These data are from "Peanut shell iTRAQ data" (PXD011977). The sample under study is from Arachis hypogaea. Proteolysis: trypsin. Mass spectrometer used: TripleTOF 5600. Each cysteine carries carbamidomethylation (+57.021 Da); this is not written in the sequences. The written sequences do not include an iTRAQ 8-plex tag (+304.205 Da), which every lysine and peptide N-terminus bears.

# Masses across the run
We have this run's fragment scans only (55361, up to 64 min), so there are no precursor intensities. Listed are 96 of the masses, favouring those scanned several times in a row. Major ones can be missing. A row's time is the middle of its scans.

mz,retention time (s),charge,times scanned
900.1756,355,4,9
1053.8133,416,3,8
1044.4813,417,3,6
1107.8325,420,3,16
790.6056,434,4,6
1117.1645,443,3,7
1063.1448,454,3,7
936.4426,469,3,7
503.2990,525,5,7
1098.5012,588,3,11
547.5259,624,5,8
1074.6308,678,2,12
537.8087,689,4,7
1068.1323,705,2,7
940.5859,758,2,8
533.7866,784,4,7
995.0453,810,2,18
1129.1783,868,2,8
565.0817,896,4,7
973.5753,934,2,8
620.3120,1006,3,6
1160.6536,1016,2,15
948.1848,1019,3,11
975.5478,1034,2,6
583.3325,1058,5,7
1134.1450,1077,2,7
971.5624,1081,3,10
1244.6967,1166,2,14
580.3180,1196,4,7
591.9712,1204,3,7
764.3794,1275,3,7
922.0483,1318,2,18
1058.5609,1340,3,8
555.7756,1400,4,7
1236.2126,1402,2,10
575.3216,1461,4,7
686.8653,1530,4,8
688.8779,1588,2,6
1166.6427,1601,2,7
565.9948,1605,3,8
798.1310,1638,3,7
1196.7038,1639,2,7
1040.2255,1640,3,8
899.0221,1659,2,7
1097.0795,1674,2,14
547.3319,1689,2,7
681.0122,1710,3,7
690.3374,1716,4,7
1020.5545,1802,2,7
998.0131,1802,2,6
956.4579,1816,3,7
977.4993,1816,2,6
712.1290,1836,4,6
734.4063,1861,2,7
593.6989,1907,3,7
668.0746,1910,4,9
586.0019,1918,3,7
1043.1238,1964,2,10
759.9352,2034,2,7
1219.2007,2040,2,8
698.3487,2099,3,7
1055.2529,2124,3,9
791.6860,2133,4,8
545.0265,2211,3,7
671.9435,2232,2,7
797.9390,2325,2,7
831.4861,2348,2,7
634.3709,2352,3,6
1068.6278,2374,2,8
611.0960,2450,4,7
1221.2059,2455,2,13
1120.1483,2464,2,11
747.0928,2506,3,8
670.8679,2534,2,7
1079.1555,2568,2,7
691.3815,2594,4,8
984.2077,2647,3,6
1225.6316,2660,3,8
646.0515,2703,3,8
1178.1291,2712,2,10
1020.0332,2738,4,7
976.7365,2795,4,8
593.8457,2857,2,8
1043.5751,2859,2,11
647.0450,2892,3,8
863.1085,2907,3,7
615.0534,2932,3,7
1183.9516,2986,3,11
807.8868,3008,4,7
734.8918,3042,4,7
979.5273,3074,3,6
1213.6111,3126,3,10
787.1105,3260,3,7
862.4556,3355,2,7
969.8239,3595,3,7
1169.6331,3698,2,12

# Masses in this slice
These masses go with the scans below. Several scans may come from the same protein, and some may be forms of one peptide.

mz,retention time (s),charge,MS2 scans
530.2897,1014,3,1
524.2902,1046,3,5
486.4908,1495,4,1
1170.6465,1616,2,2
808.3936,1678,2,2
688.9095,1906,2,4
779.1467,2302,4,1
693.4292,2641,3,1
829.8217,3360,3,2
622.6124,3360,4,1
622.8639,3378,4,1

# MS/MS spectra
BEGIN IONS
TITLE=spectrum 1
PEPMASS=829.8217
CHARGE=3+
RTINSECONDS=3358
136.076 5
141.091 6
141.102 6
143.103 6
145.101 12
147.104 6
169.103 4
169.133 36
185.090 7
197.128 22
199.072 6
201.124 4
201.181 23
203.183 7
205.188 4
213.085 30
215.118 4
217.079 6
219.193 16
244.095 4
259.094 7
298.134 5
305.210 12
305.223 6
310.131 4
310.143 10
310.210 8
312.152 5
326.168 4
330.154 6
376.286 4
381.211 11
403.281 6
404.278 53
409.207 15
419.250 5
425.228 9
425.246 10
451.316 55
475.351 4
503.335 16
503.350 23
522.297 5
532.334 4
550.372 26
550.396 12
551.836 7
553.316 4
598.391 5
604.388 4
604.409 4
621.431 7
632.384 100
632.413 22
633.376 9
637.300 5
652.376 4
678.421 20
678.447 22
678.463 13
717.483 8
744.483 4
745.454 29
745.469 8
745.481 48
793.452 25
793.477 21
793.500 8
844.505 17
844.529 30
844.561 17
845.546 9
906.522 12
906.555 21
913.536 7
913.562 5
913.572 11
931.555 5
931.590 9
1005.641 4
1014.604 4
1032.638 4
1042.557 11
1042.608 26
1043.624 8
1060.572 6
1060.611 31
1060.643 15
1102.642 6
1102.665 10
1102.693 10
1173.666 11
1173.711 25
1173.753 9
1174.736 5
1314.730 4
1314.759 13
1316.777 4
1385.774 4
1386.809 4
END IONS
Assignments: 169.133 is PV-CO internal, 197.128 is PV internal, 213.085 is PD internal, 244.095 is DGA internal, 305.210 is cleaved tag, 310.143 is PDP internal, 376.286 is a1, 404.278 is b1, 409.207 is PDPV internal, 451.316 is y1, 475.351 is a2, 503.350 is b2, 522.297 is PDPVL internal, 550.396 is y2, 551.836 is y8²⁺, 604.388 is a3, 621.431 is y3, 632.384 is b3, 678.447 is y4, 717.483 is a4, 745.481 is b4, 793.477 is y5, 844.529 is b5, 906.555 is y6, 913.562 is b6-H2O, 931.590 is b6, 1005.641 is y7, 1042.608 is y17²⁺, 1060.611 is b7, 1102.665 is y8, 1173.711 is b8, 1314.759 is y10, 1385.774 is b10
Candidate: VVEIVSELPDPVLDGAVK, confident
Source protein: a variant or close relative of Histidinol dehydrogenase, chloroplastic (Ahy_B04g069882, A0A444ZDW2)

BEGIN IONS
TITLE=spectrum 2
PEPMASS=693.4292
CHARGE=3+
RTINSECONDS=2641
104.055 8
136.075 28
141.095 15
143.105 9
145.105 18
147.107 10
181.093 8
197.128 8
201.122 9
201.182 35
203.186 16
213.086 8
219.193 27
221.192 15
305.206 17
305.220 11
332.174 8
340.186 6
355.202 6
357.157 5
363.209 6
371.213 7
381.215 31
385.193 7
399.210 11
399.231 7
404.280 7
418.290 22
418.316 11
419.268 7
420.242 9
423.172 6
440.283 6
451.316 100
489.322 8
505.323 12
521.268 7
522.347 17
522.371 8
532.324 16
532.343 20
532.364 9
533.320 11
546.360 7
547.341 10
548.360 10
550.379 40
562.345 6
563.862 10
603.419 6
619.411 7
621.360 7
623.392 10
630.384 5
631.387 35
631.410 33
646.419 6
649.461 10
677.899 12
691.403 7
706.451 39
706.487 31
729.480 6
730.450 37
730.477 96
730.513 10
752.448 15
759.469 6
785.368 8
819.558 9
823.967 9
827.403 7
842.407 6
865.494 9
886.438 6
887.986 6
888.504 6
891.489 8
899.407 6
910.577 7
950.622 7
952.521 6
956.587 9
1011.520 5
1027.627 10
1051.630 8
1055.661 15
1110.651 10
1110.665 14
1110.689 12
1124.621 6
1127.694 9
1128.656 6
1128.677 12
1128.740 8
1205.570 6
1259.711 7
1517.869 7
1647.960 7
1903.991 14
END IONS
Assignments: 104.055 is immonium M, 418.290 is b1, 451.316 is y1, 532.343 is b2, 550.379 is y2, 603.419 is a3, 631.410 is b3, 649.461 is y3, 706.487 is y4, 730.477 is b4, 819.558 is y5, 910.577 is b6-H2O, 1027.627 is b7, 1051.630 is y7, 1110.689 is b8-H2O, 1128.677 is b8, 1259.711 is b9
Candidate: LNVVPTVTMLGVVK, confident
Source protein: V-type proton ATPase subunit D (Ahy_B01g053509, A0A445AS19)

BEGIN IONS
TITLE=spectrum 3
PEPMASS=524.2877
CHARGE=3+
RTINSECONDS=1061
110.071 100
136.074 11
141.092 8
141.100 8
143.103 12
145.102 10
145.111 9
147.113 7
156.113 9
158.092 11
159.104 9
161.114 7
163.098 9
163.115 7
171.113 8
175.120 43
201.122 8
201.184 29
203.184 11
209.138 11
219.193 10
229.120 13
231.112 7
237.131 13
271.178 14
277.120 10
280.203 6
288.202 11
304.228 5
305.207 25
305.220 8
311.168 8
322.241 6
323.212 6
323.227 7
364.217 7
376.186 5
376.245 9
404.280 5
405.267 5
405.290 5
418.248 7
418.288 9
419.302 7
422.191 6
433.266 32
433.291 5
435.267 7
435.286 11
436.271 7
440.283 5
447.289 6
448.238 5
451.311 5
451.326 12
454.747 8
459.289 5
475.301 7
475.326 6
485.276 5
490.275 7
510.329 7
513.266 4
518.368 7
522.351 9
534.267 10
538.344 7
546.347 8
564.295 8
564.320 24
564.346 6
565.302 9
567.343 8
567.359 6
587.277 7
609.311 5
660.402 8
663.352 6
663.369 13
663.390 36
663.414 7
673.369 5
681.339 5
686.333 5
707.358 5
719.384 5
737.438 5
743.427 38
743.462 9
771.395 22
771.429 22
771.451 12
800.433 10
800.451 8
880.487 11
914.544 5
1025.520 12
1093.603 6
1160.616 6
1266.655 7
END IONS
Assignments: 110.071 is immonium H, 158.092 is y1-NH3, 175.120 is y1, 271.178 is y2-NH3, 288.202 is y2, 376.186 is VEF internal, 418.248 is y3-NH3, 433.266 is b1, 435.267 is y3, 454.747 is b6²⁺, 513.266 is y9²⁺, 518.368 is a2, 546.347 is b2, 564.320 is y4, 663.390 is y5, 771.429 is b5, 800.433 is y6, 1025.520 is y9, 1266.655 is b9-NH3
Candidate: QLD[Dehydrated]GAHVEFLR, fairly confident
Source protein: Phospho-2-dehydro-3-deoxyheptonate aldolase (Ahy_B07g086167, A0A444Y924)

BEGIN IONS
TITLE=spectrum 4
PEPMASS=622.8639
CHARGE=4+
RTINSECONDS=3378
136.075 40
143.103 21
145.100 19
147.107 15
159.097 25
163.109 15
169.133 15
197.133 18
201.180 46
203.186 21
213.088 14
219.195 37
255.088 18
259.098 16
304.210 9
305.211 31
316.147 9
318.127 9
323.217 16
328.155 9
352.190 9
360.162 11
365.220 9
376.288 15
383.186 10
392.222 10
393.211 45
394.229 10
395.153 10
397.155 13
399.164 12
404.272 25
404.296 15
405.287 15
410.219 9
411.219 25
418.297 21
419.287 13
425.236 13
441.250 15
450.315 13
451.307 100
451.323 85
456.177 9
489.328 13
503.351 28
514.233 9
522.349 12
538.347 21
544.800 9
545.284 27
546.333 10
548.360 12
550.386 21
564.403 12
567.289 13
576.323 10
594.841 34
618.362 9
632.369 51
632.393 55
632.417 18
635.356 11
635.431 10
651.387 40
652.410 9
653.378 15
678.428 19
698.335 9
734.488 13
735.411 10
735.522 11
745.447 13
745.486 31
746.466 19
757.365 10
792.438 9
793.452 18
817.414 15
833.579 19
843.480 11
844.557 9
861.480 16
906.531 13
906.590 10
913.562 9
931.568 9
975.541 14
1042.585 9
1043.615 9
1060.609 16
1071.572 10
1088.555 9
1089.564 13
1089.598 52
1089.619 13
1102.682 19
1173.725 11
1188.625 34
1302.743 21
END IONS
Assignments: 376.288 is a1, 451.323 is y1, 503.351 is b2, 550.386 is y2, 618.362 is precursor-NH3⁴⁺, 632.393 is b3, 745.486 is b4, 844.557 is b5, 913.562 is b6-H2O, 931.568 is b6, 1042.585 is y17²⁺, 1060.609 is b7, 1102.682 is y8, 1173.725 is b8
Candidate: VVEIVSELPDPVLDGAVK with an M+1 precursor, confident
Source protein: a variant or close relative of Histidinol dehydrogenase, chloroplastic (Ahy_B04g069882, A0A444ZDW2)

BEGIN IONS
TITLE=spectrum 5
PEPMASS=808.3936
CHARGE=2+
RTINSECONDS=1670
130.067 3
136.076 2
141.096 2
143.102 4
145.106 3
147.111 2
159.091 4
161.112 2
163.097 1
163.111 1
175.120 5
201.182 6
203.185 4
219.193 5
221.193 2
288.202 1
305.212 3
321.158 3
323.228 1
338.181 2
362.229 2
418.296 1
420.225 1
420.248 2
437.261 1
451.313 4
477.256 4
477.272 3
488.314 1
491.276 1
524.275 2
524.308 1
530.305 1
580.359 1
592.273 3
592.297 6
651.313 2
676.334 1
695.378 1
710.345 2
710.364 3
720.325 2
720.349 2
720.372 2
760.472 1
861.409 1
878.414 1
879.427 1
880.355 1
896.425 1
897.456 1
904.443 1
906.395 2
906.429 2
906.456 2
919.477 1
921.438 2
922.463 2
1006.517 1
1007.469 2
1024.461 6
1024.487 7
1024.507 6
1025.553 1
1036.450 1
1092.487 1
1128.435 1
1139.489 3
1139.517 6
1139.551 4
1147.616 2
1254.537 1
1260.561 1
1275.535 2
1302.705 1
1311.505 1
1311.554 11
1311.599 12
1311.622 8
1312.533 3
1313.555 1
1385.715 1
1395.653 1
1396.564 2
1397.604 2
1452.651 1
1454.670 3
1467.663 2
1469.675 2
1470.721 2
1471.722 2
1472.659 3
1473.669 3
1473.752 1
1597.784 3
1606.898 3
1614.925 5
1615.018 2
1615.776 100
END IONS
Assignments: 136.076 is immonium Y, 159.091 is immonium W, 175.120 is y1, 305.212 is cleaved tag, 321.158 is y2-NH3, 338.181 is y2, 362.229 is b1, 420.225 is y3-NH3, 477.256 is b2, 524.275 is y4, 592.297 is b3, 710.364 is y5, 720.349 is b4, 878.414 is y6-H2O, 879.427 is y6-NH3, 896.425 is y6, 906.429 is b5, 1007.469 is y7-NH3, 1024.507 is y7, 1092.487 is b6, 1139.517 is y8, 1254.537 is y9, 1615.776 is precursor
Candidate: GDDQWWSVYR, confident
Source protein: Dipeptidylpeptidase IV N-terminal domain-containing protein (Ahy_A08g038268, A0A445BT13)

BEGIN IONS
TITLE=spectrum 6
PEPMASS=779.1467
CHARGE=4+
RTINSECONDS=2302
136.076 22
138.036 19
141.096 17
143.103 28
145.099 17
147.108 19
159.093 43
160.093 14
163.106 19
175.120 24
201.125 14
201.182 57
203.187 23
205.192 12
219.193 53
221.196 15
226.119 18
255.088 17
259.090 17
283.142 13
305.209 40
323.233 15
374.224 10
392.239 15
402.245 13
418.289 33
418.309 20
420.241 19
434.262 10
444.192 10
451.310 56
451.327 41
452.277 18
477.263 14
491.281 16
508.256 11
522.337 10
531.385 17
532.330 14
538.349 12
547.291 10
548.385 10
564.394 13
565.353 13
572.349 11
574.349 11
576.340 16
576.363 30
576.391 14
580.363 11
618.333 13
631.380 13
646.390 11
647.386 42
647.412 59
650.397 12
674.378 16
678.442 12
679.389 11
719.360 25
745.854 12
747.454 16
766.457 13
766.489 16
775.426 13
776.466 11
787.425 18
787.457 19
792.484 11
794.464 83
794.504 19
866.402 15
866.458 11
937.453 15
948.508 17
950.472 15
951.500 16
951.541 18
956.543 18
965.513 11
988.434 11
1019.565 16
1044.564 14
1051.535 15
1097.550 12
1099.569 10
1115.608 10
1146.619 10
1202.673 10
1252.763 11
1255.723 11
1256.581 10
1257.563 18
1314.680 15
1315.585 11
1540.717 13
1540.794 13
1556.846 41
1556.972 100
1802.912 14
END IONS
Assignments: 136.076 is immonium Y, 159.093 is immonium W, 305.209 is cleaved tag, 451.310 is y1, 477.263 is b2, 565.353 is y2, 679.389 is y3, 745.854 is b11²⁺, 937.453 is b16²⁺, 1051.535 is b18²⁺, 1256.581 is b9, 1802.912 is b15
Candidate: GDATVTYEDPHAAVAAVEWFNNK, tentative
Source protein: Transcription initiation factor TFIID subunit (Ahy_B03g067859, A0A445A7Y9), if the peptide is right
Likely interfering peptide: SLAAFPQGCFYNTAVGGLR, charge 3, m/z 778.40; its peaks: 402.245 is y4, 572.349 is y6, 576.363 is b3, 794.464 is b5

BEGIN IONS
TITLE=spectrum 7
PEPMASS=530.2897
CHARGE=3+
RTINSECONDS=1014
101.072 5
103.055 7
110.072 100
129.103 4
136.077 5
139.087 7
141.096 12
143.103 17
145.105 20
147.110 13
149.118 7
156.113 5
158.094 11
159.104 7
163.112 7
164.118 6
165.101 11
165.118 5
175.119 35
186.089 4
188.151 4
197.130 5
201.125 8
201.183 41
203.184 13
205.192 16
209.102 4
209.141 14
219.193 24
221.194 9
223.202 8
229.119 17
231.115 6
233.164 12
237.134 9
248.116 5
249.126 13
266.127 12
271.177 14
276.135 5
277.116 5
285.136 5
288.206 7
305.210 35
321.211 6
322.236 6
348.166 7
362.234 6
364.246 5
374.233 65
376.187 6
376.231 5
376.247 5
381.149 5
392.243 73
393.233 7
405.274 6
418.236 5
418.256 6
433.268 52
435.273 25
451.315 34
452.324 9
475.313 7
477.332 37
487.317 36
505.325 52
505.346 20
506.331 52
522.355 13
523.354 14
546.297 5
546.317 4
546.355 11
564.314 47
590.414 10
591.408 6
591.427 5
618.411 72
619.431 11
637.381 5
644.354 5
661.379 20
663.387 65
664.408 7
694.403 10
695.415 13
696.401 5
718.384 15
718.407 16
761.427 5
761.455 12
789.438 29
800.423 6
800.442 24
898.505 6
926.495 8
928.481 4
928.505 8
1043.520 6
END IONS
Against scan 3, this peptide measures about 18.01 Da heavier. The peaks in common include scan 3's b1, b2, y1, y2, y3, y4, y5 and y6. Moved by the same mass: scan 3's b5 to 789.438, y9 to 1043.520.
Assignments: 101.072 is immonium Q, 110.072 is immonium H, 158.094 is y1-NH3, 175.119 is y1, 266.127 is GAH internal, 271.177 is y2-NH3, 288.206 is y2, 376.187 is VEF internal, 381.149 is DGAH internal, 405.274 is a1, 433.268 is b1, 435.273 is y3, 546.297 is y4-H2O, 546.355 is b2, 564.314 is y4, 644.354 is b3-NH3, 661.379 is b3, 663.387 is y5, 718.407 is b4, 789.438 is b5, 800.442 is y6, 898.505 is a6, 926.495 is b6, 928.505 is y8, 1043.520 is y9
Candidate: QLDGAHVEFLR, confident
Source protein: Phospho-2-dehydro-3-deoxyheptonate aldolase (Ahy_B07g086167, A0A444Y924)

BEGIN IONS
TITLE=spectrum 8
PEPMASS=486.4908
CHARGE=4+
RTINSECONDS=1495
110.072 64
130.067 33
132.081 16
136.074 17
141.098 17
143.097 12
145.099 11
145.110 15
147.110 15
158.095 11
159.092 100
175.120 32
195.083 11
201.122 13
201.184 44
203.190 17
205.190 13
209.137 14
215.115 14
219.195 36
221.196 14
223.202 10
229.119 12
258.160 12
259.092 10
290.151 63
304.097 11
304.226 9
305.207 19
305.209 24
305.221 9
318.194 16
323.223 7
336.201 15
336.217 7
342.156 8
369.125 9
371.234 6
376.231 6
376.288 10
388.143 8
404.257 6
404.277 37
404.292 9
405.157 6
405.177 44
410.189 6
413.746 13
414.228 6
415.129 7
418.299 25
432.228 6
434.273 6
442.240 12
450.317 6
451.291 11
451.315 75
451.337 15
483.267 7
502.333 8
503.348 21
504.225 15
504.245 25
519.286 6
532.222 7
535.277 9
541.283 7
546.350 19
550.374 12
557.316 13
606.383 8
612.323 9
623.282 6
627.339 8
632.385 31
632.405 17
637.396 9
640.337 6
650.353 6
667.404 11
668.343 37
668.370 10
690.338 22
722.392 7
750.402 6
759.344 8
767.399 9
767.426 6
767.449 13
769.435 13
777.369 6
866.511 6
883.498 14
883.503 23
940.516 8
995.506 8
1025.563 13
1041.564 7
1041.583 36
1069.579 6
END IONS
Assignments: 110.072 is immonium H, 158.095 is y1-NH3, 159.092 is immonium W, 175.120 is y1, 290.151 is y2, 376.231 is b4-H2O²⁺, 376.288 is a1, 388.143 is y3-NH3, 404.277 is b1, 405.177 is y3, 413.746 is b5²⁺, 503.348 is b2, 504.245 is y4, 627.339 is b9²⁺, 632.385 is b3, 690.338 is y5, 759.344 is y6-H2O, 777.369 is y6, 883.498 is b6, 1041.583 is a7, 1069.579 is b7
Candidate: VVEHGGWPSWVDDR, confident
Source protein: Dipeptidylpeptidase IV N-terminal domain-containing protein (Ahy_A08g038268, A0A445BT13) (or a close relative)

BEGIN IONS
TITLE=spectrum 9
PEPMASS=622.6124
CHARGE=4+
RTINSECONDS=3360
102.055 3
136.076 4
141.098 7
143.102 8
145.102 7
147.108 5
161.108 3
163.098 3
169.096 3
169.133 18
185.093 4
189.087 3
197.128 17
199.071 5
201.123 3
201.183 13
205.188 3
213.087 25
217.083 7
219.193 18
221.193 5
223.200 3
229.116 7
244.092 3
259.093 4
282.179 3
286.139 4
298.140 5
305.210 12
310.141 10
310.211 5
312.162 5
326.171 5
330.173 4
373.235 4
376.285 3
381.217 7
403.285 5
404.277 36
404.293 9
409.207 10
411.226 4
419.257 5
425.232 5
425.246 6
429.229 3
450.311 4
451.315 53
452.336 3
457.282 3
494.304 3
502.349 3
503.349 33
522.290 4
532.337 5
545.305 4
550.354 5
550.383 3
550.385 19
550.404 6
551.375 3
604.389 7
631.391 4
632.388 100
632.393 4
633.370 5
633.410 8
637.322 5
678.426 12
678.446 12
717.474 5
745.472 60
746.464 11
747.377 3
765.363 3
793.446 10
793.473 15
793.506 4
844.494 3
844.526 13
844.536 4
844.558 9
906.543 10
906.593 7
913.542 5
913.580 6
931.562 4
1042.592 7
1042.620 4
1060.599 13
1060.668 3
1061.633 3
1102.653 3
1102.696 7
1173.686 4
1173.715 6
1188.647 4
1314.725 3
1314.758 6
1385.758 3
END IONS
Same neutral mass as scan 1, at another charge and at about the same time. The peaks in common include that scan's b10, y1, y2, y4, y5, y6, y10 and y17²⁺.
Assignments: 102.055 is immonium E, 244.092 is DGA internal, 286.139 is LDG internal, 305.210 is cleaved tag, 310.141 is PDP internal, 310.211 is PVL internal, 326.171 is LPD internal, 376.285 is a1, 404.277 is b1, 409.207 is PDPV internal, 451.315 is y1, 494.304 is y7-H2O²⁺, 503.349 is b2, 522.290 is PDPVL internal, 550.385 is y2, 604.389 is a3, 632.393 is b3, 678.446 is y4, 717.474 is a4, 745.472 is b4, 793.473 is y5, 844.536 is b5, 906.543 is y6, 913.580 is b6-H2O, 931.562 is b6, 1042.592 is y17²⁺, 1042.620 is b7-H2O, 1060.599 is b7, 1102.696 is y8, 1173.715 is b8, 1314.758 is y10, 1385.758 is b10
Candidate: VVEIVSELPDPVLDGAVK, confident
Source protein: a variant or close relative of Histidinol dehydrogenase, chloroplastic (Ahy_B04g069882, A0A444ZDW2)

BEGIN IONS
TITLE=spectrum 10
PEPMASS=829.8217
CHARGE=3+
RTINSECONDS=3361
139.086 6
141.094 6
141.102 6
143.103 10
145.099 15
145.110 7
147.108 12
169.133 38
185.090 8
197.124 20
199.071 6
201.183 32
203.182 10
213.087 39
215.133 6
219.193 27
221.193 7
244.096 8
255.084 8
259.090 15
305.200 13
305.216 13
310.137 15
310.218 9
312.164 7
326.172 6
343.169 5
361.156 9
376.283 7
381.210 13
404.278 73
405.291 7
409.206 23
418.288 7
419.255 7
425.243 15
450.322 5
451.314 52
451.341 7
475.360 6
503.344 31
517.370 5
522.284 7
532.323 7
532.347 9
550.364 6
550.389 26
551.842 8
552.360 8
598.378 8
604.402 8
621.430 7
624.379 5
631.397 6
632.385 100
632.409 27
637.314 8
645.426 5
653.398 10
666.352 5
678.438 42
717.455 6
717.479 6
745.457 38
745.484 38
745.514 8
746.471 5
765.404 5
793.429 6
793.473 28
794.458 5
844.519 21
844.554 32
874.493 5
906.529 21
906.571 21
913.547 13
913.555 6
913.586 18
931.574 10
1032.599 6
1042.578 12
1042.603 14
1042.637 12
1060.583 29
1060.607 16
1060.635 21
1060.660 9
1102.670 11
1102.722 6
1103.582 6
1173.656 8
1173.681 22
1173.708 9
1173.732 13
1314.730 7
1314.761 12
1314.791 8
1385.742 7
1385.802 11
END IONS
The same precursor as scan 1 and at about the same time. Shared peaks include that scan's y3, y4, y5, y6, y8, y8²⁺, y10 and y17²⁺.
Assignments: 244.096 is DGA internal, 305.216 is cleaved tag, 326.172 is LPD internal, 376.283 is a1, 404.278 is b1, 409.206 is PDPV internal, 425.243 is DPVL internal, 451.314 is y1, 475.360 is a2, 503.344 is b2, 550.389 is y2, 551.842 is y8²⁺, 604.402 is a3, 621.430 is y3, 632.385 is b3, 678.438 is y4, 717.479 is a4, 745.484 is b4, 793.473 is y5, 844.554 is b5, 906.571 is y6, 913.555 is b6-H2O, 931.574 is b6, 1042.603 is y17²⁺, 1060.607 is b7, 1102.670 is y8, 1173.708 is b8, 1314.761 is y10, 1385.802 is b10
Candidate: VVEIVSELPDPVLDGAVK, confident
Source protein: a variant or close relative of Histidinol dehydrogenase, chloroplastic (Ahy_B04g069882, A0A444ZDW2)

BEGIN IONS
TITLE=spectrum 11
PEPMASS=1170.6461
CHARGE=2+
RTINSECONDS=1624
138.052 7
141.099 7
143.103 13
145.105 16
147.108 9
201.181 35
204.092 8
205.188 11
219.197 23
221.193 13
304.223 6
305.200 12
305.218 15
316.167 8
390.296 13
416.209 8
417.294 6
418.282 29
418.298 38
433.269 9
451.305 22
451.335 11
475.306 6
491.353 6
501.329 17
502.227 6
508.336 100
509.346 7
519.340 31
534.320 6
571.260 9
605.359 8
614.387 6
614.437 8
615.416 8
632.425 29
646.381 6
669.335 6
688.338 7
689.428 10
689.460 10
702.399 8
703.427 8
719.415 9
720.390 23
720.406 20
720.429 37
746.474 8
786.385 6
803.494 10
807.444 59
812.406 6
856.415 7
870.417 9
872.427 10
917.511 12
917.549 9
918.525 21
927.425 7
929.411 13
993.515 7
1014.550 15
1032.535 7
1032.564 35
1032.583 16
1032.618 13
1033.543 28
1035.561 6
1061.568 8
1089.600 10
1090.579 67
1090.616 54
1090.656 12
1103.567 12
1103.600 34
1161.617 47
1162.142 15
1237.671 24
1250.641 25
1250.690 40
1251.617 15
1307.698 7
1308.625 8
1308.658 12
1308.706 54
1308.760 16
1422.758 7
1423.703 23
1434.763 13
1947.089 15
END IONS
Assignments: 316.167 is AFP internal, 390.296 is a1, 418.298 is b1, 491.353 is a2, 501.329 is b2-H2O, 508.336 is y2, 519.340 is b2, 605.359 is y3-H2O, 632.425 is b3, 689.460 is b4, 702.399 is y4-H2O, 720.429 is y4, 746.474 is b5, 803.494 is b6, 807.444 is y5, 918.525 is b7, 1014.550 is b8-H2O, 1032.564 is b8, 1090.616 is y8, 1103.600 is b9, 1161.617 is precursor-H2O²⁺, 1162.142 is precursor-NH3²⁺, 1237.671 is y9, 1250.690 is b10, 1308.706 is y10, 1422.758 is y11, 1434.763 is b12
Candidate: LTLGGGN[Deamidated]NAFPSVSPDGK, leaning; alternatively LTLGGGNN[Deamidated]AFPSVSPDGK, doubtful
These differ only in where the modification sits.
Source protein: Dipeptidylpeptidase IV N-terminal domain-containing protein (Ahy_A08g038268, A0A445BT13)

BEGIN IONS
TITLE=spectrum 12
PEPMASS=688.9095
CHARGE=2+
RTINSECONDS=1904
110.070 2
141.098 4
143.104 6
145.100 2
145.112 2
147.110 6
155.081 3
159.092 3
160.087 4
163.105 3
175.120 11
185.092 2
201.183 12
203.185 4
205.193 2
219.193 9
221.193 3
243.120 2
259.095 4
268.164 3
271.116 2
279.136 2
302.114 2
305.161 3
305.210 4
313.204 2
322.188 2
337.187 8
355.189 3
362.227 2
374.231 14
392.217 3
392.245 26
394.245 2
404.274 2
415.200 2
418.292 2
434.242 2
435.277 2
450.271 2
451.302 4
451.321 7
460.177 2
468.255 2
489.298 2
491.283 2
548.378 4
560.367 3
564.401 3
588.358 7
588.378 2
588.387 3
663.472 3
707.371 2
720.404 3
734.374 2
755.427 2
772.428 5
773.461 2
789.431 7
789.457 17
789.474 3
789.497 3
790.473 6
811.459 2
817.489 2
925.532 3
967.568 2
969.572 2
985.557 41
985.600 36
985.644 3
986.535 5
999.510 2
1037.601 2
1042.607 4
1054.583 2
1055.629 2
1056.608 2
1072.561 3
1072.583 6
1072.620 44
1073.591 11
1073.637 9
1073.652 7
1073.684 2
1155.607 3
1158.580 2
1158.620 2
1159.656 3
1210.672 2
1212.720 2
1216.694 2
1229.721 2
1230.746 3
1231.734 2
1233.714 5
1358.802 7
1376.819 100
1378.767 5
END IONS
Assignments: 175.120 is y1, 305.161 is y2-NH3, 305.210 is cleaved tag, 322.188 is y2, 392.245 is b1, 435.277 is y3, 489.298 is b2, 560.367 is a3, 588.358 is b3, 772.428 is y7-NH3, 789.457 is y7, 967.568 is y9-H2O, 985.600 is y9, 1055.629 is b8, 1376.819 is precursor
Candidate: SPVPGLSIFR, confident
Source protein: Dipeptidylpeptidase IV N-terminal domain-containing protein (Ahy_A08g038268, A0A445BT13)

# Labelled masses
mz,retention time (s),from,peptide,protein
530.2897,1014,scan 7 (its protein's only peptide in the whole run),QLDGAHVEFLR,Phospho-2-dehydro-3-deoxyheptonate aldolase (A0A444Y924) (rests on one peptide)
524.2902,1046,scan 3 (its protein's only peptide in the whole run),QLD[Dehydrated]GAHVEFLR,Phospho-2-dehydro-3-deoxyheptonate aldolase (A0A444Y924) (rests on one peptide)
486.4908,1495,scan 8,VVEHGGWPSWVDDR,Dipeptidylpeptidase IV N-terminal domain-containing protein (A0A445BT13) (or a close relative)
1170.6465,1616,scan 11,LTLGGGN[Deamidated]NAFPSVSPDGK (site uncertain),Dipeptidylpeptidase IV N-terminal domain-containing protein (A0A445BT13)
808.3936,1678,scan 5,GDDQWWSVYR,Dipeptidylpeptidase IV N-terminal domain-containing protein (A0A445BT13)
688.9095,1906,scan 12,SPVPGLSIFR,Dipeptidylpeptidase IV N-terminal domain-containing protein (A0A445BT13)
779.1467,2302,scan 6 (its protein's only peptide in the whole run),GDATVTYEDPHAAVAAVEWFNNK (only a guess),"Transcription initiation factor TFIID subunit (A0A445A7Y9), if the peptide is right (rests on one peptide)"
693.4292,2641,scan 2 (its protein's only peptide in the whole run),LNVVPTVTMLGVVK,V-type proton ATPase subunit D (A0A445AS19) (rests on one peptide)
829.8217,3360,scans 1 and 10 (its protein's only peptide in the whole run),VVEIVSELPDPVLDGAVK,"a variant or close relative of Histidinol dehydrogenase, chloroplastic (A0A444ZDW2) (rests on one peptide)"
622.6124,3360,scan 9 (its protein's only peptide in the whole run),VVEIVSELPDPVLDGAVK,"a variant or close relative of Histidinol dehydrogenase, chloroplastic (A0A444ZDW2) (rests on one peptide)"
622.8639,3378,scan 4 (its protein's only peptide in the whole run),VVEIVSELPDPVLDGAVK with an M+1 precursor,"a variant or close relative of Histidinol dehydrogenase, chloroplastic (A0A444ZDW2) (rests on one peptide)"

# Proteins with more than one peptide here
- Scans 5, 8, 11 and 12: 4 peptides of Dipeptidylpeptidase IV N-terminal domain-containing protein (Ahy_A08g038268, A0A445BT13). These scans cover residues 253-266, 274-283, 396-405 and 491-508 of its 703 residues. 1 of the peptides could also come from a close relative.